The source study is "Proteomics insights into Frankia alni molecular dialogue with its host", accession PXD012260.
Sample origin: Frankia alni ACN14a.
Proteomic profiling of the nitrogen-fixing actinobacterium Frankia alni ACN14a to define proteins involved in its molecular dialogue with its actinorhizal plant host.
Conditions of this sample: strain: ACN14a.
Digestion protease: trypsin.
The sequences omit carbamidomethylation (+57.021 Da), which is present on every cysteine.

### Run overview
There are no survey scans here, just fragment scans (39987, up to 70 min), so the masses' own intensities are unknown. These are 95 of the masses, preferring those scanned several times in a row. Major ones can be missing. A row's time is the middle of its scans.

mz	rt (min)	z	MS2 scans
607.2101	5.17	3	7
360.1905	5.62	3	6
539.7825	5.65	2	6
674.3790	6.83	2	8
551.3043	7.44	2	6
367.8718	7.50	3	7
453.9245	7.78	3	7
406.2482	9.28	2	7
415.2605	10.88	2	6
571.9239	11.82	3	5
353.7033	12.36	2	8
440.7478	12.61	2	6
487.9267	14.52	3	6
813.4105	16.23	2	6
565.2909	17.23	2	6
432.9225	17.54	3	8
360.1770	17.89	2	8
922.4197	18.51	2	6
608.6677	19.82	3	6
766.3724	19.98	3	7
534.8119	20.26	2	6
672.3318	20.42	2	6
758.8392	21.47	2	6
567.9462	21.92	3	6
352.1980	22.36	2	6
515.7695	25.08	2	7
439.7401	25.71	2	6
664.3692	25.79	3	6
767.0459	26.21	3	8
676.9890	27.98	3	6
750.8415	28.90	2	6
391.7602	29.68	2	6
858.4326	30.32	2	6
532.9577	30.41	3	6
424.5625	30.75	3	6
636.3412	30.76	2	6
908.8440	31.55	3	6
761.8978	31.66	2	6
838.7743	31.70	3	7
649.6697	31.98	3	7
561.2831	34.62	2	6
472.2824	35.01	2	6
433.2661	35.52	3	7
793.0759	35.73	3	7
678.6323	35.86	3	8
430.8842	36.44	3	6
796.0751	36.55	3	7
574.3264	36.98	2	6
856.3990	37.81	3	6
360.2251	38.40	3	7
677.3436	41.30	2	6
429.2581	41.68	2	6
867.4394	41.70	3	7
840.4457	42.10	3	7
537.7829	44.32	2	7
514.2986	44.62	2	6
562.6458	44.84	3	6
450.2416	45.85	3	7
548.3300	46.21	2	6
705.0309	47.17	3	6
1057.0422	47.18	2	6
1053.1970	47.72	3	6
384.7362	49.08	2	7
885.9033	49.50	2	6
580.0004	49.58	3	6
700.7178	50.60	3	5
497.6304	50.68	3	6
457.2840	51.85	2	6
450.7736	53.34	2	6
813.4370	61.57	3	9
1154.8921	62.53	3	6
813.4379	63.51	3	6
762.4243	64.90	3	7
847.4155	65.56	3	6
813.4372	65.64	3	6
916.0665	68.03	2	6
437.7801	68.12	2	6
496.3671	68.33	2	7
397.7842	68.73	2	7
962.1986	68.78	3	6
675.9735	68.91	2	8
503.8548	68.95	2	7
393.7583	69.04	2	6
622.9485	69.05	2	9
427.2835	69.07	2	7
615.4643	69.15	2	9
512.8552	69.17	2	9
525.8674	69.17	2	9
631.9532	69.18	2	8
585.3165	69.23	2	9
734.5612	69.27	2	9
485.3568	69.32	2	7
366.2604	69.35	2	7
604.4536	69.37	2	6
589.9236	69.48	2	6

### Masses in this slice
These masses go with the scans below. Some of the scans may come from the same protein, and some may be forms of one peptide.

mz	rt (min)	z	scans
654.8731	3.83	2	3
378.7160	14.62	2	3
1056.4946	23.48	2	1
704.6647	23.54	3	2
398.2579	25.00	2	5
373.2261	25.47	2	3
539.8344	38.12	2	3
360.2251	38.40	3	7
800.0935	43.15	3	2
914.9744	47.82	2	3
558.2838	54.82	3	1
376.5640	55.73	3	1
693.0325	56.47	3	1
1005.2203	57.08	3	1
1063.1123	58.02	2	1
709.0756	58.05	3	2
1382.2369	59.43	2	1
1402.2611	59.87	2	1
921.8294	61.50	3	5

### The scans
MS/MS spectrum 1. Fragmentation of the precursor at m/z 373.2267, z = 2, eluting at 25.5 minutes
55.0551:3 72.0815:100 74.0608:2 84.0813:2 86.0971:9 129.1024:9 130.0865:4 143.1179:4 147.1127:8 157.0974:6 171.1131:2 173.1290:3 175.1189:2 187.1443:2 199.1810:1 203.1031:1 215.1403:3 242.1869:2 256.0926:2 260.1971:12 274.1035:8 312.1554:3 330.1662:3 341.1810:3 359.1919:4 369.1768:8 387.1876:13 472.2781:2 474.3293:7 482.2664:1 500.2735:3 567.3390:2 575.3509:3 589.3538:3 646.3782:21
Top hit: VGDTLIK (prob. 0.99)
Fragment annotation:
72.0815,Imm-V
646.3782,y6
387.1876,int(GDTL)
260.1971,y2
86.0971,Imm-L/I
129.1024,a2
147.1127,y1
274.1035,int(GDT)
474.3293,y4
157.0974,b2
130.0865,y1-NH3
312.1554,int(DTL-H2O)
589.3538,y5
330.1662,int(DTL)
215.1403,int(TL)
256.0926,int(GDT-H2O)
187.1443,int(TL-CO)
242.1869,y2-H2O
74.0608,Imm-T
84.0813,Imm-K-NH3

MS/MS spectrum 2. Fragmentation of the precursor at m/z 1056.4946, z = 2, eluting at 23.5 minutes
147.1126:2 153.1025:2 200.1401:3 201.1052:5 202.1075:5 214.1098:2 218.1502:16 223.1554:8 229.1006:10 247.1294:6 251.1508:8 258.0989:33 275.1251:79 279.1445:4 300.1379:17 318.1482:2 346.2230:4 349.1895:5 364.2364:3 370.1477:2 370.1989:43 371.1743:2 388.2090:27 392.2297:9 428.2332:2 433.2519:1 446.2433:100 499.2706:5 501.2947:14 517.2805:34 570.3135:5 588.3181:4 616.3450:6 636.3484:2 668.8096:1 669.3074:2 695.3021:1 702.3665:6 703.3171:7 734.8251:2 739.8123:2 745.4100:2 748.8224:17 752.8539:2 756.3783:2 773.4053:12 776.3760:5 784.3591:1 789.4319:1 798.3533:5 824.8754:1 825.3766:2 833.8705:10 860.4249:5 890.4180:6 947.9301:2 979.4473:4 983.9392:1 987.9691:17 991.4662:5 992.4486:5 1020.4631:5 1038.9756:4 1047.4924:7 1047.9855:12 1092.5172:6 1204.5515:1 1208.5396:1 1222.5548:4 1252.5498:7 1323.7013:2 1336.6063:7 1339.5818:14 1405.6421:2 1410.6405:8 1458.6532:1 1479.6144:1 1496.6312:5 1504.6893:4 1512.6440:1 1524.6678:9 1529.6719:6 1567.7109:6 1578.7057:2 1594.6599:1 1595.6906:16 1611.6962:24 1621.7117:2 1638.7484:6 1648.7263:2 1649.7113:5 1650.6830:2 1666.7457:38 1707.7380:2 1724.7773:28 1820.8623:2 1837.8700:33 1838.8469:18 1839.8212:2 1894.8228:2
Top hit: HHILSNASCTTNCVAPMAK (prob. 0.99)
Fragment annotation:
446.2433,y4
275.1251,b2
370.1989,b3-H2O
1666.7457,b15
517.2805,y5
1837.8700,y17
1724.7773,y16
388.2090,b3
1611.6962,y15
300.1379,int(APM)
987.9691,y18++
748.8224,b13++
1595.6906,b14
218.1502,y2
501.2947,b4
1339.5818,y12
773.4053,b7
1047.9855,precursor-NH3++
229.1006,int(PM)
833.8705,b15++
1524.6678,y14
223.1554,int(HI-CO)
251.1508,int(HI)
1410.6405,y13
1336.6063,b12
1047.4924,precursor-H2O++
1252.5498,y11
702.3665,b6
1567.7109,a14
890.4180,y8
1092.5172,y10
1638.7484,a15
616.3450,y6
247.1294,a2
776.3760,y7
798.3533,b14++
1649.7113,b15-NH3
860.4249,b8
991.4662,y9
349.1895,y3
201.1052,int(PM-CO)
570.3135,b5-H2O
1496.6312,b13
1020.4631,b9
979.4473,y18-NH3++
1222.5548,b11
588.3181,b5
200.1401,y2-H2O
364.2364,int(HIL)
1707.7380,y16-NH3
1648.7263,b15-H2O
371.1743,int(APMA)
1578.7057,b14-NH3
428.2332,y4-H2O
745.4100,a7
1820.8623,y17-NH3
669.3074,b12++ isotope
825.3766,b15-NH3++
947.9301,b17++
1894.8228,b17
147.1126,y1
756.3783,b7-NH3
739.8123,b13-H2O++
1594.6599,y15-NH3
668.8096,b12++
1479.6144,b13-NH3
1204.5515,b11-H2O
824.8754,b15-H2O++

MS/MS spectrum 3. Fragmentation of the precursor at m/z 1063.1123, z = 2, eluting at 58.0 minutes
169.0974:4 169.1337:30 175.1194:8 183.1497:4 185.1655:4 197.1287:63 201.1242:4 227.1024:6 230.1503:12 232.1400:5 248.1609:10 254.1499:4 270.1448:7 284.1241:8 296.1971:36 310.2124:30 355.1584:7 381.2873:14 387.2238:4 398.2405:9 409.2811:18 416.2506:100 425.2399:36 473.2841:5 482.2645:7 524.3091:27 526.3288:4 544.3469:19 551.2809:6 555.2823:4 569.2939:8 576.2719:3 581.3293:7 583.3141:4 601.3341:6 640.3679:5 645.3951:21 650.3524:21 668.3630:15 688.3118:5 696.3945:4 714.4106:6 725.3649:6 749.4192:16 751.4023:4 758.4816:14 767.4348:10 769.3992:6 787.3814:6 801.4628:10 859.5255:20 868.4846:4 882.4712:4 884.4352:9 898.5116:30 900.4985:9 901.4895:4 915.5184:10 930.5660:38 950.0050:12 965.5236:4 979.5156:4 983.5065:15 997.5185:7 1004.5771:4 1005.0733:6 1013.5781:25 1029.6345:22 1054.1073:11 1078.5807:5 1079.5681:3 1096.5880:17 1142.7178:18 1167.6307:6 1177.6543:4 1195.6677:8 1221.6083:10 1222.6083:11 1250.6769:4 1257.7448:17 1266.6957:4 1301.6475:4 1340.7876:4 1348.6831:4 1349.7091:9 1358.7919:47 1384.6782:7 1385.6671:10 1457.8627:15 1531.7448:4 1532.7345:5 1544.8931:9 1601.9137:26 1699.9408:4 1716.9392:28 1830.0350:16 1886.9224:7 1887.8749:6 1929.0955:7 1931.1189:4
Top hit: VPVLDGSVTDLVATLTKPATK (prob. 0.99)
Fragment annotation:
416.2506,y4
197.1287,b2
1358.7919,y13
930.5660,y9
296.1971,b3
425.2399,int(PVLD)
310.2124,int(PVL)
169.1337,a2
1716.9392,y17
524.3091,b5
1601.9137,y16
1013.5781,y20++
1029.6345,y10
645.3951,y6
650.3524,b7-H2O
859.5255,y8
544.3469,y5
409.2811,b4
1142.7178,y11
1096.5880,b11
1257.7448,y12
749.4192,b8-H2O
1830.0350,y18
1457.8627,y14
983.5065,b10
668.3630,b7
758.4816,y7
381.2873,a4
230.1503,y2-H2O
1054.1073,precursor-H2O++
767.4348,b8
248.1609,y2
915.5184,y18++
801.4628,y16++
1544.8931,y15
398.2405,y4-H2O
569.2939,int(PVLDGS)
1195.6677,b12
482.2645,int(PVLDG)
1929.0955,y19
581.3293,b6
270.1448,int(PAT)
1005.0733,y20-NH3++
1078.5807,b11-H2O
640.3679,a7
1266.6957,b13
1177.6543,b12-H2O
1004.5771,y20-H2O++
1340.7876,y13-H2O
868.4846,b9
201.1242,int(VT)
387.2238,int(ATLT)
169.0974,int(PA)

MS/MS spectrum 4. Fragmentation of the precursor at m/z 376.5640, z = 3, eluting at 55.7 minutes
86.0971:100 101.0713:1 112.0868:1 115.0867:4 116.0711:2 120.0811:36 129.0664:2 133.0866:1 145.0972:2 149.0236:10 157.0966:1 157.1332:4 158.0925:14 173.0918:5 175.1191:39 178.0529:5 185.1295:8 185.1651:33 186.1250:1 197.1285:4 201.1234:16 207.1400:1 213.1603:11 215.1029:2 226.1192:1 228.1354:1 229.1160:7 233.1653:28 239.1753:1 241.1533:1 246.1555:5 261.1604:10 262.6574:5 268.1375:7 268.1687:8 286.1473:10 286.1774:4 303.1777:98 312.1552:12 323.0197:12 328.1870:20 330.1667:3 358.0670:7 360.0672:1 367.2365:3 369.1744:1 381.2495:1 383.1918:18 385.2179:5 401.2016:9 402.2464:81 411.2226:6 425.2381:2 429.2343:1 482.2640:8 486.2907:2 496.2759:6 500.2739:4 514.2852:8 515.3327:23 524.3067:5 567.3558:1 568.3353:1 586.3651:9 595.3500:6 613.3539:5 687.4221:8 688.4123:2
Top hit: LVDLTALVGAR (prob. 0.99)
Fragment annotation:
86.0971,Imm-L/I
303.1777,y3
402.2464,y4
175.1191,y1
185.1651,a2
515.3327,y5
328.1870,b3
158.0925,y1-NH3
312.1552,int(DLT-H2O)
213.1603,b2
286.1473,y3-NH3
401.2016,int(DLTA)
586.3651,y6
687.4221,y7
185.1295,int(AL)
595.3500,b6-H2O
246.1555,y2
385.2179,y4-NH3
173.0918,int(TA)
613.3539,b6
524.3067,b5-H2O
157.1332,int(AL-CO)
286.1774,int(LTA)
330.1667,int(DLT)
145.0972,int(TA-CO)
129.0664,int(GA)
215.1029,int(VD)
101.0713,int(GA-CO)
429.2343,int(VDLT)
112.0868,Imm-R-NH3
228.1354,int(VGA)
157.0966,int(VG)

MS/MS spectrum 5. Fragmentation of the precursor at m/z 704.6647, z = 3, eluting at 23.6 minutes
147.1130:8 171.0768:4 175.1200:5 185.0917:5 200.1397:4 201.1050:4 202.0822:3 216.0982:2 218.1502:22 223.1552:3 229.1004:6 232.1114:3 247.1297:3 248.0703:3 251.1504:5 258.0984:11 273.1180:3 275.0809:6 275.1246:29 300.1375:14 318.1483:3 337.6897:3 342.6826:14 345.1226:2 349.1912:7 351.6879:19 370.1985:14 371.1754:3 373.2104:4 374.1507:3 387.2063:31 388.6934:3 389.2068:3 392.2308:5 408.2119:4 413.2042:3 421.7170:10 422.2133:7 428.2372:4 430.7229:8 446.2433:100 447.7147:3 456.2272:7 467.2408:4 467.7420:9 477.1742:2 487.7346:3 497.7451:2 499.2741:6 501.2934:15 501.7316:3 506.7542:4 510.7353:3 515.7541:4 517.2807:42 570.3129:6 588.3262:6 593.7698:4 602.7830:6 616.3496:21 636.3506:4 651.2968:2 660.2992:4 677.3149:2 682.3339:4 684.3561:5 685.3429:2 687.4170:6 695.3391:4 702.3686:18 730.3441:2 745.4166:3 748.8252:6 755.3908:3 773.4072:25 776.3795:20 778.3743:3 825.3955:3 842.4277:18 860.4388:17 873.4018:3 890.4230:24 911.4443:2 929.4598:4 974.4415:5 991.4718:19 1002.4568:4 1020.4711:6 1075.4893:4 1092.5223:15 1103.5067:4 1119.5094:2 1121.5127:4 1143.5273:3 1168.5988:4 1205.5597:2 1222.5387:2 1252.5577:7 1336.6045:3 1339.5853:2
Same neutral mass as scan 2, in a different charge state and at about the same time. Shared peaks include scan 2's y5, y6, y7, y8, y9, y10, y11 and y12.
Top hit: HHILSNASCTTNCVAPMAK (prob. 0.99)
Fragment annotation:
446.2433,y4
517.2807,y5
387.2063,b7++
275.1246,b2
773.4072,b7
890.4230,y8
218.1502,y2
616.3496,y6
776.3795,y7
991.4718,y9
351.6879,b6++
842.4277,b8-H2O
702.3686,b6
860.4388,b8
501.2934,b4
1092.5223,y10
370.1985,b3-H2O
300.1375,int(APM)
342.6826,b6-H2O++
421.7170,b8-H2O++
430.7229,b8++
147.1130,y1
1252.5577,y11
422.2133,b8-NH3++
349.1912,y3
748.8252,b13++
1020.4711,b9
229.1004,int(PM)
602.7830,b11-H2O++
570.3129,b5-H2O
275.0809,int(NC)
588.3262,b5
251.1504,b4++
974.4415,y9-NH3
684.3561,b6-H2O
1103.5067,b10-H2O
1002.4568,b9-H2O
1075.4893,y10-NH3
201.1050,int(PM-CO)
200.1397,y2-H2O
660.2992,b12-NH3++
1121.5127,b10
873.4018,y8-NH3
745.4166,a7
374.1507,int(NCV)
371.1754,int(APMA)
755.3908,b7-H2O
273.1180,int(SNA)
1336.6045,b12
247.1297,a2
248.0703,int(SC)
202.0822,int(SN)
501.7316,b9-H2O++
510.7353,b9++
388.6934,y7++
216.0982,int(TN)
685.3429,b6-NH3
1339.5853,y12
477.1742,int(CTTN)

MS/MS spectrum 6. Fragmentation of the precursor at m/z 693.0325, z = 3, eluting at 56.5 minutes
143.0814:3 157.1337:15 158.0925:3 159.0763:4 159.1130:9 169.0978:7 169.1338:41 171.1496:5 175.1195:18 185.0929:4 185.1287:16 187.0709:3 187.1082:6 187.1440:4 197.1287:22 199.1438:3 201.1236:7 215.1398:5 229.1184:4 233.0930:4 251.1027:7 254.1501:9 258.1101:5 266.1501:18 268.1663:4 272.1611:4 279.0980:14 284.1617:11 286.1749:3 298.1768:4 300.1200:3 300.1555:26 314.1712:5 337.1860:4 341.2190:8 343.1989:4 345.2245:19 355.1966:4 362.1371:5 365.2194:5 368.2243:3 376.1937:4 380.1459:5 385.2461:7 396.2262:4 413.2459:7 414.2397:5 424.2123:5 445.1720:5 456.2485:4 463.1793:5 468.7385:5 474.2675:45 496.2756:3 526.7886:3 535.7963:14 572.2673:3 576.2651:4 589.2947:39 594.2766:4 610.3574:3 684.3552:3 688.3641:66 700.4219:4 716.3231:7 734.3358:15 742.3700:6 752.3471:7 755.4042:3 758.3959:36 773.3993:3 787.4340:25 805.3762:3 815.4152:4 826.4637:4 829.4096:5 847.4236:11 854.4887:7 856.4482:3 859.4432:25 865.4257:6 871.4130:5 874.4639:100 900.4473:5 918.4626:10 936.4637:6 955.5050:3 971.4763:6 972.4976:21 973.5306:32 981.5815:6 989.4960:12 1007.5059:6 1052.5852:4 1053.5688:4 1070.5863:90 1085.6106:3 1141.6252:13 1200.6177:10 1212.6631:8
Top hit: YDTTLGTLAAPVSVVDEGIR (prob. 0.99)
Fragment annotation:
874.4639,y8
1070.5863,y10
688.3641,y6
474.2675,y4
169.1338,int(PV-CO)
589.2947,y5
973.5306,y9
787.4340,y7
197.1287,int(PV)
345.2245,y3
175.1195,y1
266.1501,int(PVS-H2O)
734.3358,b7-H2O
535.7963,y10++
279.0980,b2
1141.6252,y11
989.4960,b10-H2O
284.1617,int(PVS)
847.4236,b8-H2O
918.4626,b9-H2O
254.1501,int(TLG-H2O)
159.1130,int(VS-CO)
1212.6631,y12
251.1027,a2
169.0978,int(AP)
385.2461,int(LGTL)
752.3471,b7
187.1082,int(VS)
865.4257,b8
936.4637,b9
1007.5059,b10
215.1398,int(TL)
314.1712,int(VVD)
380.1459,b3
171.1496,int(VV-CO)
463.1793,b4-H2O
362.1371,b3-H2O
576.2651,b5-H2O
343.1989,int(GTLA)
355.1966,int(APVS)
187.1440,int(TL-CO)
268.1663,int(APV)
272.1611,int(TLG)
594.2766,b5
159.0763,int(GT)
856.4482,y8-H2O
143.0814,int(AA)
199.1438,int(VV)
158.0925,y1-NH3
286.1749,int(TLA)
187.0709,int(EG)
526.7886,y10-H2O++
572.2673,y5-NH3
Apparently also in the isolation window: IADLLTPWVSNR, 2+, precursor 692.89. Ions: b2 185.1287, b3 300.1555, y3 376.1937, y6 758.3959, y7 859.4432, y9 1085.6106

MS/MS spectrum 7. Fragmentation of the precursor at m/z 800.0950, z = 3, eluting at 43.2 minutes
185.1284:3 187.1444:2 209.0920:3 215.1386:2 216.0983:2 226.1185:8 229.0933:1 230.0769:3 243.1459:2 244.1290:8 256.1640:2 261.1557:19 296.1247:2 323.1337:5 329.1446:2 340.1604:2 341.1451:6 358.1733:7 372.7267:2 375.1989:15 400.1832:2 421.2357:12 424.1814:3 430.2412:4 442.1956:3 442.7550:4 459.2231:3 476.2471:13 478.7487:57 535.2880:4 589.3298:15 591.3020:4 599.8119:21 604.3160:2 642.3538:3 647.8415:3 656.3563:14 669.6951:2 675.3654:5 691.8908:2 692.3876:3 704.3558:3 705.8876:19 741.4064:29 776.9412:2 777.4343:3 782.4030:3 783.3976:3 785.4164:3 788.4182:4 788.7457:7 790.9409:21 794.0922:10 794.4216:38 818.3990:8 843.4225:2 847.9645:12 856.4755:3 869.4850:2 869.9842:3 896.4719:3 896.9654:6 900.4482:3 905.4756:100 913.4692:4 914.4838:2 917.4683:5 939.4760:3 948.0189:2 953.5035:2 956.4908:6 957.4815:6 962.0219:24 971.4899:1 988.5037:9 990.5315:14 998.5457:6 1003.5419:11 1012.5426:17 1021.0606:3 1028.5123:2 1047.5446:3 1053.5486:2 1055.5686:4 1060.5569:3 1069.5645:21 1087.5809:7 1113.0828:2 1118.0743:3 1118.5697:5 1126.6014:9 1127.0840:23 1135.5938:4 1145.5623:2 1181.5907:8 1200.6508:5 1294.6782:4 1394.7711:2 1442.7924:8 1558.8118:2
Top hit: ALAASRRDDLEIVAVNDLTNNK (prob. 0.99)
Fragment annotation:
905.4756,b17++
478.7487,b9++
794.4216,precursor-NH3+++
741.4064,b14++
962.0219,b18++
790.9409,b15++
599.8119,b11++
1069.5645,b10
261.1557,y2
705.8876,b13++
1012.5426,b19++
589.3298,y5
375.1989,y3
656.3563,b12++
476.2471,y4
421.2357,b8++
847.9645,b16++
1003.5419,b19-H2O++
794.0922,precursor-H2O+++
988.5037,y9
1181.5907,b11-NH3
818.3990,y7
1442.7924,y13
244.1290,y2-NH3
358.1733,y3-NH3
1087.5809,y10
956.4908,b9
896.9654,b17-NH3++
917.4683,y8
1118.5697,b21-NH3++ isotope
1200.6508,y11
1294.6782,b12-NH3
591.3020,b11-NH3++
535.2880,b10++
647.8415,b12-NH3++
1060.5569,b20-H2O++
900.4482,y8-NH3
459.2231,y4-NH3
230.0769,int(ND)
704.3558,y6
896.4719,b17-H2O++
1118.0743,b21-NH3++
185.1284,b2
216.0983,int(TN)
215.1386,int(LT)
953.5035,b18-NH3++
329.1446,int(VND)
400.1832,int(AVND)
187.1444,int(LT-CO)
243.1459,y2-H2O
256.1640,b3
229.0933,int(NN)

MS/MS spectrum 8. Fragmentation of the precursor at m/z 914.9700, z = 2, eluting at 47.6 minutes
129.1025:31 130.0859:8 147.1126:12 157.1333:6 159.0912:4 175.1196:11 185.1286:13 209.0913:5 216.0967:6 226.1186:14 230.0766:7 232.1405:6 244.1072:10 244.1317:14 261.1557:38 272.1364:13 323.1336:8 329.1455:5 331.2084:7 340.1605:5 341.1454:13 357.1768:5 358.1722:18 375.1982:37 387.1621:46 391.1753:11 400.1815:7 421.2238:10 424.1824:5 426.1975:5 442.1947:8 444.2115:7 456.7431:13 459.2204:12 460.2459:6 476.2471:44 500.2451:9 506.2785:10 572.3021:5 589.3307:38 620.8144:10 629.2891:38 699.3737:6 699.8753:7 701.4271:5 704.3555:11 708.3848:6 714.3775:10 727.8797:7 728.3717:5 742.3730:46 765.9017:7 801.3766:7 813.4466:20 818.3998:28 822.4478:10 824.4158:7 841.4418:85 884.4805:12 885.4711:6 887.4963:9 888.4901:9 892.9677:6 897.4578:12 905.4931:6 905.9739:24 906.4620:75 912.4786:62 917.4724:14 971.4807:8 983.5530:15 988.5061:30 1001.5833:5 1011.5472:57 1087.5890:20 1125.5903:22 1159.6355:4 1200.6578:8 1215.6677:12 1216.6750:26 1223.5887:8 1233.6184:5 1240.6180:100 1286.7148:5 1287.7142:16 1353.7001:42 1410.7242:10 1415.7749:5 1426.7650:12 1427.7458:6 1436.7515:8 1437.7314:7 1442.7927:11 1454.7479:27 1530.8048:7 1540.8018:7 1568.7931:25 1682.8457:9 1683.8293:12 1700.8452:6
Against scan 7, this peptide measures about 569.34 Da lighter. The peaks in common include that scan's y4, y5, y6, y7, y8, y9, y11 and y13. Moved by the same mass, divided by the ion's charge: that scan's b9 to 387.1621 (b3 here), b14++ to 456.7431 (b8++ here), b15++ to 506.2785 (b9++ here), b17++ to 620.8144 (b11++ here), b19++ to 727.8797 (b13++ here).
Top hit: RDDLEIVAVNDLTNNK (prob. 0.99)
Fragment annotation:
1240.6180,b11
841.4418,b7
906.4620,precursor-NH3++
912.4786,b8
1011.5472,b9
742.3730,b6
387.1621,b3
476.2471,y4
1353.7001,b12
589.3307,y5
261.1557,y2
629.2891,b5
375.1982,y3
129.1025,y1-H2O
988.5061,y9
818.3998,y7
1454.7479,b13
1568.7931,b14
905.9739,precursor-H2O++
1125.5903,b10
813.4466,a7
358.1722,y3-NH3
983.5530,a9
917.4724,y8
244.1317,y2-NH3
272.1364,b2
456.7431,b8++
147.1126,y1
459.2204,y4-NH3
884.4805,a8
1442.7927,y13
704.3555,y6
714.3775,a6
506.2785,b9++
620.8144,b11++
1682.8457,b15
500.2451,b4
1223.5887,b11-NH3
1436.7515,b13-H2O
1200.6578,y11
971.4807,y9-NH3
130.0859,y1-NH3
444.2115,int(NDLT)
727.8797,b13++
1540.8018,a14
230.0766,int(ND)
801.3766,y7-NH3
1437.7314,b13-NH3
400.1815,int(AVND)
824.4158,b7-NH3
216.0967,int(TN)
572.3021,y5-NH3
329.1455,int(VND)
Apparently also in the isolation window: ALLDQAGASLGEKIEVGR, 2+, precursor 914.00. Ions: y1 175.1196, b2 185.1286, y2 232.1405, y3 331.2084, y6 701.4271, y8 887.4963, y12 1215.6677, y13 1286.7148

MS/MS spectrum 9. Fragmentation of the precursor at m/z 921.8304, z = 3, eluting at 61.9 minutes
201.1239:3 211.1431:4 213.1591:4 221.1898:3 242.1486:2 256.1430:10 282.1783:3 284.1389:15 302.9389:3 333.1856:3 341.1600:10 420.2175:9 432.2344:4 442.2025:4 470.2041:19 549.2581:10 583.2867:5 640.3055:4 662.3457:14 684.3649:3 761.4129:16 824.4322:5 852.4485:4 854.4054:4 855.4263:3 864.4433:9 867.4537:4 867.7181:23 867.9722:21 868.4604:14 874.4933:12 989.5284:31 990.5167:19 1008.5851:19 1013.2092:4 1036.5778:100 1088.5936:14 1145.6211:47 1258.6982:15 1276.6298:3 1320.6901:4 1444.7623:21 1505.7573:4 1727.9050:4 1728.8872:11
Top hit: VLAERDPAALPWGELGVDIVIESTGR (prob. 0.99)
Fragment annotation:
1036.5778,b10
1145.6211,y11
989.5284,y9
1444.7623,y14
1008.5851,a10
470.2041,int(PWGE)
761.4129,y7
1258.6982,y12
284.1389,int(PW)
662.3457,y6
1088.5936,y10
874.4933,y8
549.2581,y5
341.1600,int(PWG)
256.1430,int(PW-CO)
864.4433,y16++
420.2175,y4
583.2867,int(PWGEL)
852.4485,b8
1727.9050,y16
1505.7573,b14
640.3055,int(PWGELG)
211.1431,int(LP)
213.1591,b2
684.3649,b6
333.1856,y3
282.1783,int(ALP)

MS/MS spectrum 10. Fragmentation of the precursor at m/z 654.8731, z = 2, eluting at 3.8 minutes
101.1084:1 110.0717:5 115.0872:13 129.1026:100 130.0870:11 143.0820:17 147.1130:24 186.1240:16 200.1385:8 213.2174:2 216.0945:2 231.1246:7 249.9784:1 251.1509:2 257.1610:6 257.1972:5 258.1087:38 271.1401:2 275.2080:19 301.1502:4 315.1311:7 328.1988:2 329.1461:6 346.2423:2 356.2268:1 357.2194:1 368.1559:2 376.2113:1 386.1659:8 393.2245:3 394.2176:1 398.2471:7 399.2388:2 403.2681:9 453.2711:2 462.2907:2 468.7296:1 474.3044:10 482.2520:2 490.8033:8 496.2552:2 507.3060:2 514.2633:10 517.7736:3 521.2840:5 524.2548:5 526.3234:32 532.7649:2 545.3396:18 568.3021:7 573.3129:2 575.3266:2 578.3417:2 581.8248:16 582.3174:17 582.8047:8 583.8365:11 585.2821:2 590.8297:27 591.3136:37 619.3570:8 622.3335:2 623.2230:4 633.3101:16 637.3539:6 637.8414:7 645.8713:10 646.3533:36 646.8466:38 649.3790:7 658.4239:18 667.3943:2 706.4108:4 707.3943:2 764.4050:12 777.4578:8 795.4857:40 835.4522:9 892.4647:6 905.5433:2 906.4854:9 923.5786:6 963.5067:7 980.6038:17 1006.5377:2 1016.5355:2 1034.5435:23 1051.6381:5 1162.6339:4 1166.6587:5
Top hit: AADAGKHLAAGAKK (prob. 0.99)
Fragment annotation:
129.1026,y1-H2O
795.4857,y8
258.1087,b3
646.3533,precursor-NH3++
526.3234,y11++
147.1130,y1
1034.5435,b12
275.2080,y2
545.3396,y6
658.4239,y7
143.0820,b2
980.6038,y10
633.3101,b7-H2O
186.1240,int(GK)
581.8248,b13++
115.0872,a2
764.4050,b8
583.8365,y12++
130.0870,y1-NH3
474.3044,y5
514.2633,b6
645.8713,precursor-H2O++
403.2681,y4
835.4522,b9
906.4854,b10
200.1385,int(AK)
386.1659,b5
619.3570,y13++
490.8033,y10++
963.5067,b11
398.2471,y8++
315.1311,int(ADAG)
923.5786,y9
329.1461,b4
257.1610,int(AGK)
1166.6587,y12
110.0717,Imm-H
1051.6381,y11
257.1972,y2-H2O
301.1502,a4
1162.6339,b13
393.2245,int(HLAA)
517.7736,b12++
271.1401,int(AAGA)
462.2907,y9++
1016.5355,b12-H2O
482.2520,b11++
575.3266,y12-NH3++
368.1559,b5-H2O
328.1988,int(AGAK)
346.2423,y3
251.1509,int(HL)
573.3129,b13-NH3++
496.2552,b6-H2O
1006.5377,a12
101.1084,Imm-K
394.2176,int(AGKH)

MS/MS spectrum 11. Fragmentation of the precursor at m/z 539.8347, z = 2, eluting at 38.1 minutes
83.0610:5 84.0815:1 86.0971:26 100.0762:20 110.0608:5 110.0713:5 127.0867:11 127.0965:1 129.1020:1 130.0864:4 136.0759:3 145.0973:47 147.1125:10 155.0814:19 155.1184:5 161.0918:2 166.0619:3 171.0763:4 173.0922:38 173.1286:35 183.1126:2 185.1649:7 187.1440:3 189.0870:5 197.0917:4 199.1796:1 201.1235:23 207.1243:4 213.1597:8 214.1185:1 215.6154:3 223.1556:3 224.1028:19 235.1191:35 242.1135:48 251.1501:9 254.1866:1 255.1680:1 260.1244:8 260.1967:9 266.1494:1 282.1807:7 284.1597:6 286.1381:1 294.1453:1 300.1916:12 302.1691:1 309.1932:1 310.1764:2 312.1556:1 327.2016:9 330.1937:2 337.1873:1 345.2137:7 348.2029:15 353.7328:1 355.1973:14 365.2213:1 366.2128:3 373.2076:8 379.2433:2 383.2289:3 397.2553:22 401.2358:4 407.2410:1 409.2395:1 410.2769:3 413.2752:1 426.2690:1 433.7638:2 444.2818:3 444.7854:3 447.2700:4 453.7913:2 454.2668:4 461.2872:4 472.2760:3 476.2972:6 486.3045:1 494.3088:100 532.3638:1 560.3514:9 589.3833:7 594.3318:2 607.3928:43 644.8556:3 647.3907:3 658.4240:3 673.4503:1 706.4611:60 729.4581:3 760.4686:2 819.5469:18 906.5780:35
Top hit: ATSLVLPHLK (prob. 0.99)
Fragment annotation:
494.3088,y4
706.4611,y6
242.1135,b3-H2O
145.0973,a2
607.3928,y5
173.0922,b2
906.5780,y8
173.1286,int(SL-CO)
235.1191,int(PH)
86.0971,Imm-L/I
201.1235,int(SL)
397.2553,y3
155.0814,b2-H2O
819.5469,y7
348.2029,int(LPH)
355.1973,b4-H2O
300.1916,int(SLV)
147.1125,y1
260.1967,y2
251.1501,int(HL)
373.2076,b4
260.1244,b3
213.1597,int(LV)
345.2137,a4
185.1649,int(LV-CO)
282.1807,int(SLV-H2O)
476.2972,y4-H2O
284.1597,int(TSL-H2O)
189.0870,int(TS)
110.0713,Imm-H
454.2668,b5-H2O
171.0763,int(TS-H2O)
130.0864,y1-NH3
447.2700,int(VLPH)
207.1243,int(PH-CO)
461.2872,int(LPHL)
401.2358,b8-H2O++
472.2760,b5
444.7854,y8-H2O++
410.2769,y7++
444.2818,a5
223.1556,int(HL-CO)
161.0918,int(TS-CO)
453.7913,y8++
183.1126,int(SL-H2O)
379.2433,y3-H2O
413.2752,int(SLVL)
129.1020,y1-H2O
353.7328,y6++
302.1691,int(TSL)
84.0815,Imm-K-NH3

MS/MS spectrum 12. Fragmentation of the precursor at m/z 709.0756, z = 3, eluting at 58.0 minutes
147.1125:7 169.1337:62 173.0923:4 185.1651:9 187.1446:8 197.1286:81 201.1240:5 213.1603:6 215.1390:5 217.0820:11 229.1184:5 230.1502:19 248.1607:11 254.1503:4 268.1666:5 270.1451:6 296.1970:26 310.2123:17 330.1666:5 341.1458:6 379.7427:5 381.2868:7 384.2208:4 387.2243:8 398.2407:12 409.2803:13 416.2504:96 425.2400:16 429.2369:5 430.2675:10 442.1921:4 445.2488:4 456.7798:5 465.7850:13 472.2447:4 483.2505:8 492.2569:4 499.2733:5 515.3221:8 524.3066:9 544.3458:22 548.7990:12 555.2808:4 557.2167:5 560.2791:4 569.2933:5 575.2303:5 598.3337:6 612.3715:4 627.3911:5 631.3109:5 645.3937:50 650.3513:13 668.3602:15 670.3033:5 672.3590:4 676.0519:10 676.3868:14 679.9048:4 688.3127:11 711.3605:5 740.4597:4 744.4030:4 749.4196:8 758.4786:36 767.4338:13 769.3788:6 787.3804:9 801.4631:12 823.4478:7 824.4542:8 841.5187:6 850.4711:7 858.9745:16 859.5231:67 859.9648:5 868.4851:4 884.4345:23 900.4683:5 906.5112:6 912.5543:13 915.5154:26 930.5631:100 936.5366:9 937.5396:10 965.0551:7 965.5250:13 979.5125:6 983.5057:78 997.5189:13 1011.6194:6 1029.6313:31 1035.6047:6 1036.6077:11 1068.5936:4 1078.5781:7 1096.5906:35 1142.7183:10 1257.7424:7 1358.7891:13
Same neutral mass as scan 3, in a different charge state and at about the same time. Shared peaks include that scan's y8, y9, y10, y11, y12, y13, y16++ and y18++.
Top hit: VPVLDGSVTDLVATLTKPATK (prob. 0.80); or PVVLDGSVTDLVATLTKPATK (prob. 0.20)
The order of two neighbouring residues is in doubt.
Fragment annotation for the first candidate:
930.5631,y9
416.2504,y4
197.1286,b2
983.5057,b10
859.5231,y8
169.1337,a2
645.3937,y6
758.4786,y7
1096.5906,b11
1029.6313,y10
296.1970,b3
915.5154,y18++
544.3458,y5
230.1502,y2-H2O
310.2123,int(PVL)
858.9745,y17++
425.2400,int(PVLD)
668.3602,b7
676.3868,y20+++ isotope
1358.7891,y13
465.7850,y9++
767.4338,b8
650.3513,b7-H2O
912.5543,y9-H2O
409.2803,b4
801.4631,y16++
398.2407,y4-H2O
248.1607,y2
217.0820,int(TD)
430.2675,y8++
676.0519,y20+++
1142.7183,y11
524.3066,b5
185.1651,int(VL-CO)
749.4196,b8-H2O
187.1446,int(TL-CO)
387.2243,int(ATLT)
515.3221,y10++
1257.7424,y12
965.0551,y19++
147.1125,y1
850.4711,b9-H2O
1078.5781,b11-H2O
381.2868,a4
841.5187,y8-H2O
270.1451,int(PAT)
906.5112,y18-H2O++
213.1603,int(VL)
1011.6194,y10-H2O
429.2369,int(VTDL)
330.1666,int(TDL)
215.1390,int(TL)
201.1240,int(VT)
569.2933,int(PVLDGS)
229.1184,int(LD)
456.7798,y9-H2O++
379.7427,y7++
1068.5936,a11
173.0923,int(AT)
679.9048,y13++
868.4851,b9

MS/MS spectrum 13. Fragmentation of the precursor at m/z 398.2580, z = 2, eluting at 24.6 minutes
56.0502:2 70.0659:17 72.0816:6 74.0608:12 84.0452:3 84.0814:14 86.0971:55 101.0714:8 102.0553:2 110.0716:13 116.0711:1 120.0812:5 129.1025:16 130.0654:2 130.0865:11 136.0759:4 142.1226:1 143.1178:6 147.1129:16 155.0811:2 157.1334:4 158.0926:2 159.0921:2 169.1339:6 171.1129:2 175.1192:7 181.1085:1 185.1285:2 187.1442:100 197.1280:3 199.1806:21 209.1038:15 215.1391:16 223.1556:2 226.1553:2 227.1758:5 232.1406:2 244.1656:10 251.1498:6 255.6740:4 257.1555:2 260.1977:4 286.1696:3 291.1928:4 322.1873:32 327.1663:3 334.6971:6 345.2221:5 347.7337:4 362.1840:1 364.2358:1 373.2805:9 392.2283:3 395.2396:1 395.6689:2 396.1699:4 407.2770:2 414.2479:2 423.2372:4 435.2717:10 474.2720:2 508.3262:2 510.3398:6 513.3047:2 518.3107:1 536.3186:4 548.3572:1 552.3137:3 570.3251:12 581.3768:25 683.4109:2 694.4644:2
Top hit: TLAHLLK (prob. 0.99)
Fragment annotation:
187.1442,a2
86.0971,Imm-L/I
322.1873,int(LAH)
581.3768,y5
199.1806,int(LL-CO)
147.1129,y1
129.1025,y1-H2O
215.1391,b2
209.1038,int(AH)
84.0814,Imm-K-NH3
110.0716,Imm-H
74.0608,a1
130.0865,y1-NH3
435.2717,int(LAHL)
373.2805,y3
251.1498,int(HL)
510.3398,y4
227.1758,int(LL)
157.1334,int(LA-CO)
347.7337,y6++
423.2372,b4
260.1977,y2
255.6740,y4++
291.1928,y5++
536.3186,b5
197.1280,b2-H2O
223.1556,int(HL-CO)
185.1285,int(LA)
694.4644,y6
508.3262,a5
181.1085,int(AH-CO)
518.3107,b5-H2O
364.2358,int(HLL)
395.2396,a4

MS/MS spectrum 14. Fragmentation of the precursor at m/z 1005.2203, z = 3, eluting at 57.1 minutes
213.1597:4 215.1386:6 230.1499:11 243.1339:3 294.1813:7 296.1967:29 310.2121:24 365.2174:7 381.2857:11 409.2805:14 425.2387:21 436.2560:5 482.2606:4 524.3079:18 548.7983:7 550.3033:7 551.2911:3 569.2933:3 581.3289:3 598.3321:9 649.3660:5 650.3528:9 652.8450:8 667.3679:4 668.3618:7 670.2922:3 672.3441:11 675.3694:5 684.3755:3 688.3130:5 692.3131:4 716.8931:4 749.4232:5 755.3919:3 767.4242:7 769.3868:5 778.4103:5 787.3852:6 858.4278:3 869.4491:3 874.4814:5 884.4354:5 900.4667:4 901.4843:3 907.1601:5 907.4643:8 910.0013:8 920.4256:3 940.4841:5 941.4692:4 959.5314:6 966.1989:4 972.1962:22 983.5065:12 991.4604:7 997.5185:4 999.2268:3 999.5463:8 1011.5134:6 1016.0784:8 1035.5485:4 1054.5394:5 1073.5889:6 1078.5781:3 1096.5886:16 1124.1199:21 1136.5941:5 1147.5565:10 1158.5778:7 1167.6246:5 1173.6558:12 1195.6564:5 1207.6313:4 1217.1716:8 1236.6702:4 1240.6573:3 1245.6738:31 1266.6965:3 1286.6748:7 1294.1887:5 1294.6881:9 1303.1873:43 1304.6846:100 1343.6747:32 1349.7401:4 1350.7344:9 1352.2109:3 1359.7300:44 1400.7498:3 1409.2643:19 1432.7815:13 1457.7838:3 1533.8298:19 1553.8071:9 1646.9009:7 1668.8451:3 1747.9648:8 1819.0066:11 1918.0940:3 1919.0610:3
Against scan 3, the neutral mass is about 888.43 Da heavier. Recurring here: scan 3's b5, b6, b7, b8, b10, b11, b12 and b13. Moved by the same mass: that scan's y2 to 1136.5941 (y10 here), y4 to 1304.6846 (y12 here), y5 to 1432.7815 (y13 here), y6 to 1533.8298 (y14 here), y7 to 1646.9009 (y15 here).
Top hit: VPVLDGSVTDLVATLTKPATKEEVNAAFK (prob. 0.99)
Fragment annotation:
1304.6846,y12
1359.7300,y26++
1303.1873,y25++
1245.6738,y24++
296.1967,b3
310.2121,int(PVL)
972.1962,y28+++
425.2387,int(PVLD)
1124.1199,y21++
1409.2643,y27++
1533.8298,y14
524.3079,b5
1096.5886,b11
409.2805,b4
1432.7815,y13
1173.6558,y22++
983.5065,b10
230.1499,int(TK)
1819.0066,y17
381.2857,a4
1294.6881,y25-NH3++
1350.7344,y26-H2O++
650.3528,b7-H2O
910.0013,y17++
1747.9648,y16
652.8450,y12++
1217.1716,y23++
999.5463,precursor-NH3+++
1016.0784,y19++
668.3618,b7
767.4242,b8
550.3033,y5
294.1813,y2
1286.6748,y12-H2O
1646.9009,y15
365.2174,y3
1073.5889,y20++
215.1386,int(TL)
959.5314,y18++
649.3660,y6
436.2560,y4
1195.6564,b12
874.4814,y16++
749.4232,b8-H2O
1136.5941,y10
1294.1887,y25-H2O++
778.4103,y7
716.8931,y13++
1349.7401,b14-H2O
482.2606,int(PVLDG)
1035.5485,y9
1236.6702,y24-H2O++
1207.6313,y11
213.1597,int(VL)
1457.7838,y28++
1400.7498,y27-NH3++
1078.5781,b11-H2O
581.3289,b6
901.4843,y17-NH3++
1266.6965,b13
569.2933,int(PVLDGS)
999.2268,precursor-H2O+++
Apparently also in the isolation window: EIVDPLPVGVALDAACGTGR, 2+, precursor 1005.52. Ions: b2 243.1339, b6 667.3679, y7 692.3131, y9 920.4256, y10 991.4604, y12 1147.5565, y14 1343.6747, y16 1553.8071, y17 1668.8451

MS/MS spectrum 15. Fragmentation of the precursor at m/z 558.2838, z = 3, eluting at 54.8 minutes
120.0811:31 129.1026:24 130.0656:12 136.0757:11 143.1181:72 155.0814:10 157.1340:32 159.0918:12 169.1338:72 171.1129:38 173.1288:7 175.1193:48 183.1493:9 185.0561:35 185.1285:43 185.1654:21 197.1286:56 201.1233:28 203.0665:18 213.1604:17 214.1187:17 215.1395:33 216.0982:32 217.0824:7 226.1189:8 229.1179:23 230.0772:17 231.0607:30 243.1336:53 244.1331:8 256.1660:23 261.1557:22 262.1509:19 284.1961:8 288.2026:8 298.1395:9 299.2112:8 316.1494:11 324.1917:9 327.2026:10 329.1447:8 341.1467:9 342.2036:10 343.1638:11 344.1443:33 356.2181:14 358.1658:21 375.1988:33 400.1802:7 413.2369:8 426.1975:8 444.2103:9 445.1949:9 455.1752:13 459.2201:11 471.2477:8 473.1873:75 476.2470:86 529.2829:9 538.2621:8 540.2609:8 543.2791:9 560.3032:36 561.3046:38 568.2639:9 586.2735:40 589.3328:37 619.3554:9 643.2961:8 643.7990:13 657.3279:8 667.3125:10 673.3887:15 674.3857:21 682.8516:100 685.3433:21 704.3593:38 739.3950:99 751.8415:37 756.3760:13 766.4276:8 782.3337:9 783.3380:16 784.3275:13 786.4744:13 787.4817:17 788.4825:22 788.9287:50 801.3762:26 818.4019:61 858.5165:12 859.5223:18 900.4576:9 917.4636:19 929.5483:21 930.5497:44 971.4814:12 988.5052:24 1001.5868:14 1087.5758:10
Relative to scan 8, this peptide measures about 156.10 Da lighter. Recurring here: scan 8's y2, y3, y4, y5, y6, y7, y8 and y9. Shifted by that mass: scan 8's b3 to 231.0607 (b2 here), b4 to 344.1443 (b3 here), b5 to 473.1873 (b4 here), b6 to 586.2735 (b5 here), b7 to 685.3433 (b6 here).
Top hit: DDLEIVAVNDLTNNK (prob. 0.99)
Fragment annotation:
476.2470,y4
473.1873,b4
818.4019,y7
586.2735,b5
704.3593,y6
589.3328,y5
375.1988,y3
344.1443,b3
231.0607,b2
801.3762,y7-NH3
988.5052,y9
129.1026,y1-H2O
261.1557,y2
685.3433,b6
917.4636,y8
203.0665,a2
356.2181,int(LEI)
455.1752,b4-H2O
756.3760,b7
971.4814,y9-NH3
459.2201,y4-NH3
316.1494,a3
343.1638,int(NDL)
342.2036,int(EIV)
1087.5758,y10
568.2639,b5-H2O
324.1917,int(EIV-H2O)
444.2103,int(NDLT)
445.1949,a4
329.1447,int(VND)
284.1961,int(IVA)
244.1331,y2-NH3
471.2477,int(DLEI)
413.2369,int(EIVA)
400.1802,int(AVND)

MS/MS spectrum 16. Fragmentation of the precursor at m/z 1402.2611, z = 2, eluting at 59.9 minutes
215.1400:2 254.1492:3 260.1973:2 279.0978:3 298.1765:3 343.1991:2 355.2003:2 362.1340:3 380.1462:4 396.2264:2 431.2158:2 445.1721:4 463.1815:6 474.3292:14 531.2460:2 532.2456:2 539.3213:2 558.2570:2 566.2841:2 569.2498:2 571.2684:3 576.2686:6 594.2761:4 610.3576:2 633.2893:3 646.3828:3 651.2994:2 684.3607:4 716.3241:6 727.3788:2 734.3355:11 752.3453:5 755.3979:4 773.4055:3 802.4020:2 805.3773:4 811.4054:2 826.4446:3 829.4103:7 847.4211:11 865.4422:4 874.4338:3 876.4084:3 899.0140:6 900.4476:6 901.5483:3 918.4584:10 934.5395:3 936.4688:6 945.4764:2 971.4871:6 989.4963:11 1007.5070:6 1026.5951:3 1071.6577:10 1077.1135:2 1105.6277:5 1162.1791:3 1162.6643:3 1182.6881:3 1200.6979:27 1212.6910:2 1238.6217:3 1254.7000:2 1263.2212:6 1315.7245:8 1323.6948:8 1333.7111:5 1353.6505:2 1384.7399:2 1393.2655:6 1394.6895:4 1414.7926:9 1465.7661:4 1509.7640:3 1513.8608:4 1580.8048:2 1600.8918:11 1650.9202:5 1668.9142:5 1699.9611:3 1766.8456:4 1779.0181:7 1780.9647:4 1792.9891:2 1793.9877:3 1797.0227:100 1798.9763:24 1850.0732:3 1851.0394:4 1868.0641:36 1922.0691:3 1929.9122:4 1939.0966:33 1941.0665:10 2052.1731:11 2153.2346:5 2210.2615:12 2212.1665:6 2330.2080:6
Against scan 6, the neutral mass is about 726.43 Da heavier. Shared peaks include scan 6's b2, b3, b5, b7, b8, b9 and b10. Moved by the same mass: that scan's y1 to 901.5483 (y8 here), y3 to 1071.6577 (y10 here), y4 to 1200.6979 (y11 here), y5 to 1315.7245 (y12 here), y6 to 1414.7926 (y13 here).
Top hit: YDTTLGTLAAPVSVVDEGIRVGDTLIK (prob. 0.99)
Fragment annotation:
1797.0227,y17
1868.0641,y18
1939.0966,y19
1200.6979,y11
474.3292,y4
2210.2615,y22
1600.8918,y15
989.4963,b10-H2O
847.4211,b8-H2O
734.3355,b7-H2O
2052.1731,y20
918.4584,b9-H2O
1071.6577,y10
1414.7926,y13
1315.7245,y12
1779.0181,y17-H2O
463.1815,b4-H2O
1007.5070,b10
2330.2080,b23
1393.2655,precursor-H2O++
936.4688,b9
899.0140,y17++
1263.2212,y25++
576.2686,b5-H2O
1105.6277,y22++
752.3453,b7
2153.2346,y21
865.4422,b8
594.2761,b5
1851.0394,y18-NH3
1513.8608,y14
380.1462,b3
362.1340,b3-H2O
1699.9611,y16
934.5395,y18++
633.2893,b6-H2O
901.5483,y8
646.3828,y6
1162.1791,y23++
279.0978,b2
1182.6881,y11-H2O
1922.0691,y19-NH3
1026.5951,y20++
651.2994,b6
431.2158,int(DTTL)
566.2841,a5
215.1400,int(TL)
1212.6910,y24++
260.1973,y2
343.1991,int(GTLA)
355.2003,int(APVS)
1077.1135,y21++
1254.7000,y25-NH3++

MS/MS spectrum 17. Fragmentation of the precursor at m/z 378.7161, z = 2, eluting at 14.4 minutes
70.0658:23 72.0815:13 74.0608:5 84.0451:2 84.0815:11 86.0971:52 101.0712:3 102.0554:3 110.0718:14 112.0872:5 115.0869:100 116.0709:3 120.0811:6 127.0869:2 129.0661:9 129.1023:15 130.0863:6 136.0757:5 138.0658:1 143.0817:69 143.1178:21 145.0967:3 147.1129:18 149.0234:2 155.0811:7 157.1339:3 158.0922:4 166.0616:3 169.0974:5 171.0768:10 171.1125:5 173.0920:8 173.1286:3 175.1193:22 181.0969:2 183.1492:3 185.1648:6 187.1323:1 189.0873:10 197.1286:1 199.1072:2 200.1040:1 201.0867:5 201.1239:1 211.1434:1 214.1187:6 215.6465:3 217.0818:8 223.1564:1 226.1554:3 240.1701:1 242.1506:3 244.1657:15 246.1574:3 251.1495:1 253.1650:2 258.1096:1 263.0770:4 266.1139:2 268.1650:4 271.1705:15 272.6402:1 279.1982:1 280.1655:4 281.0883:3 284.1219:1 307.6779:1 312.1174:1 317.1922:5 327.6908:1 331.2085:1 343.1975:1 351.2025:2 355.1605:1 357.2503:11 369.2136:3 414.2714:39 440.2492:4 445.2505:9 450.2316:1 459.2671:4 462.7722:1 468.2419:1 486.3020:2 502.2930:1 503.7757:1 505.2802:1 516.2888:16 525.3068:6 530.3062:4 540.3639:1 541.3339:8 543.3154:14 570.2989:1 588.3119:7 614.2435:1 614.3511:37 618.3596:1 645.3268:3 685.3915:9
Top hit: AAAEGPLK (prob. 0.95)
Fragment annotation:
115.0869,a2
143.0817,b2
86.0971,Imm-L/I
414.2714,y4
614.3511,y6
70.0658,Imm-P
147.1129,y1
129.1023,y1-H2O
543.3154,y5
357.2503,y3
84.0815,Imm-K-NH3
685.3915,y7
173.0920,int(AE-CO)
155.0811,int(GP)
214.1187,b3
525.3068,y5-H2O
130.0863,y1-NH3
201.0867,int(AE)
268.1650,int(GPL)
183.1492,int(PL-CO)
102.0554,Imm-E
266.1139,int(EGP-H2O)
127.0869,int(GP-CO)
84.0451,Imm-E-H2O
211.1434,int(PL)
355.1605,int(AEGP)
343.1975,y7++
284.1219,int(EGP)
258.1096,int(AEG)
307.6779,y6++

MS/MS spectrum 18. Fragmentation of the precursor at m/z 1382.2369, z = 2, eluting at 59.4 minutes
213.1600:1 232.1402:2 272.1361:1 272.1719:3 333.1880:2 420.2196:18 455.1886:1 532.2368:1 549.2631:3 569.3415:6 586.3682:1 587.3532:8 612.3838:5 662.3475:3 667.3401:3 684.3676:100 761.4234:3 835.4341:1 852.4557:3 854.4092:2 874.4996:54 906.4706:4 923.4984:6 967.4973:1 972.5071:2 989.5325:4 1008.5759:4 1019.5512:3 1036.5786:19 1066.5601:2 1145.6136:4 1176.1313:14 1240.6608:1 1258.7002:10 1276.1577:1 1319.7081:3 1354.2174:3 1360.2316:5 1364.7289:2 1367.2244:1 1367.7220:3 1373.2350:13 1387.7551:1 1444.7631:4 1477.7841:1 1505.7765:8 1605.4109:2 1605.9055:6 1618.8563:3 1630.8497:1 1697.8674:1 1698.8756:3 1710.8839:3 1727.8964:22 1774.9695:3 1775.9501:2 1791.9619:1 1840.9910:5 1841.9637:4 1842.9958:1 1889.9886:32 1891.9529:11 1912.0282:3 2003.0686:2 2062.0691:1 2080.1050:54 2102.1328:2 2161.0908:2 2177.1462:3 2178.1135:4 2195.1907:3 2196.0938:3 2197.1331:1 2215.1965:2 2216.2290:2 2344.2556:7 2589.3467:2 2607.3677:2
Same neutral mass as scan 9, in a different charge state, but 2 min earlier. The peaks in common include scan 9's y6, y7, y8, y9, y11, y12, y14 and y16.
Top hit: VLAERDPAALPWGELGVDIVIESTGR (prob. 0.99)
Fragment annotation:
684.3676,b6
2080.1050,y20
874.4996,y8
1889.9886,b18
1727.8964,y16
1036.5786,b10
420.2196,y4
1176.1313,y22++
1373.2350,precursor-H2O++
1258.7002,y12
1505.7765,b14
2344.2556,b22
569.3415,b5
923.4984,b9
1840.9910,y17
1145.6136,y11
1444.7631,y14
2178.1135,y21-NH3
906.4706,b9-NH3
989.5325,y9
662.3475,y6
1019.5512,b10-NH3
549.2631,y5
852.4557,b8
761.4234,y7
2177.1462,y21-H2O
1319.7081,b12
1618.8563,b15
667.3401,b6-NH3
1774.9695,b17
1710.8839,y16-NH3
1912.0282,y18
232.1402,y2
333.1880,y3
2102.1328,b20
2589.3467,b25
2215.1965,b21
972.5071,y9-NH3
2003.0686,b19
1276.1577,y24++
1387.7551,y13
1630.8497,y15
213.1600,b2
1240.6608,y23++
2062.0691,y20-H2O
835.4341,b8-NH3
272.1361,int(RD)
532.2368,y5-NH3
1477.7841,a14

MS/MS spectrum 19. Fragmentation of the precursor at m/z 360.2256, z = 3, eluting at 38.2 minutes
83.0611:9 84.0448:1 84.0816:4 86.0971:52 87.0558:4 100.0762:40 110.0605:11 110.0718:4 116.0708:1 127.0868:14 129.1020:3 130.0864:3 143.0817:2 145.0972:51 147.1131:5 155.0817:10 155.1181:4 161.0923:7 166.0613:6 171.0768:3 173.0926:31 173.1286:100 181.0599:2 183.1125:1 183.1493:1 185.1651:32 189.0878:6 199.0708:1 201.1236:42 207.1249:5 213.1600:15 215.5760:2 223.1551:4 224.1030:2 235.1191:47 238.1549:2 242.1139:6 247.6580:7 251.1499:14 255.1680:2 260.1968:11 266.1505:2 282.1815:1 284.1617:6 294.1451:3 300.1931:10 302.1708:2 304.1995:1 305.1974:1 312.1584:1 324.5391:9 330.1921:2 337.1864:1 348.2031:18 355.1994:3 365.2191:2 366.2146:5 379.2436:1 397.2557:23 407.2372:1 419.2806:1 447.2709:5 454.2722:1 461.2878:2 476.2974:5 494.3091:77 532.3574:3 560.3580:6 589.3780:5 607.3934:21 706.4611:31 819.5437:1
The same neutral mass as scan 11, at another charge and at about the same time. Recurring here: that scan's b2, y1, y2, y3, y4, y5, y6 and y7.
Top hit: ATSLVLPHLK (prob. 0.99)
Fragment annotation:
173.1286,int(SL-CO)
494.3091,y4
86.0971,Imm-L/I
145.0972,a2
235.1191,int(PH)
201.1236,int(SL)
185.1651,int(LV-CO)
706.4611,y6
173.0926,b2
397.2557,y3
607.3934,y5
348.2031,int(LPH)
213.1600,int(LV)
251.1499,int(HL)
260.1968,y2
155.0817,b2-H2O
300.1931,int(SLV)
161.0923,int(TS-CO)
247.6580,y4++
284.1617,int(TSL-H2O)
189.0878,int(TS)
242.1139,b3-H2O
207.1249,int(PH-CO)
476.2974,y4-H2O
447.2709,int(VLPH)
147.1131,y1
110.0718,Imm-H
84.0816,Imm-K-NH3
223.1551,int(HL-CO)
129.1020,y1-H2O
171.0768,int(TS-H2O)
130.0864,y1-NH3
355.1994,b4-H2O
302.1708,int(TSL)
461.2878,int(LPHL)
819.5437,y7
183.1125,int(SL-H2O)
304.1995,y5++
282.1815,int(SLV-H2O)
379.2436,y3-H2O

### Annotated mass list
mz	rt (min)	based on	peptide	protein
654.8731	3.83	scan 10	AADAGKHLAAGAKK	gapA
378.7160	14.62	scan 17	AAAEGPLK	gapA
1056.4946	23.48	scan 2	HHILSNASCTTNCVAPMAK	gapA
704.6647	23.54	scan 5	HHILSNASCTTNCVAPMAK	gapA
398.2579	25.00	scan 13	TLAHLLK	gapA
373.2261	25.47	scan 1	VGDTLIK	gapA
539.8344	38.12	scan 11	ATSLVLPHLK	gapA
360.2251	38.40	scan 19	ATSLVLPHLK	gapA
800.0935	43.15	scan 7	ALAASRRDDLEIVAVNDLTNNK	gapA
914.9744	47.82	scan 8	RDDLEIVAVNDLTNNK	gapA
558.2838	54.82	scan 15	DDLEIVAVNDLTNNK	gapA
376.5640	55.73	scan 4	LVDLTALVGAR	gapA
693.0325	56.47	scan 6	YDTTLGTLAAPVSVVDEGIR	gapA
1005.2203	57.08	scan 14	VPVLDGSVTDLVATLTKPATKEEVNAAFK	gapA
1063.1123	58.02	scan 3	VPVLDGSVTDLVATLTKPATK	gapA
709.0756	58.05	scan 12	VPVLDGSVTDLVATLTKPATK (uncertain)	gapA, if the peptide is right
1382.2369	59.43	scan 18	VLAERDPAALPWGELGVDIVIESTGR	gapA
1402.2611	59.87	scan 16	YDTTLGTLAAPVSVVDEGIRVGDTLIK	gapA
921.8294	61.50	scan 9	VLAERDPAALPWGELGVDIVIESTGR	gapA

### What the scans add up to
- Scans 1, 2, 3, 4, 5, 6, 7, 8, 9, 10, 11, 13, 14, 15, 16, 17, 18 and 19: 15 peptides of Glyceraldehyde-3-phosphate dehydrogenase A (gapA, Q0RH05). These scans cover residues 20-101, 105-118, 146-164, 217-226, 236-272 and 324-334 of its 335 residues. Scan 12 may belong here too.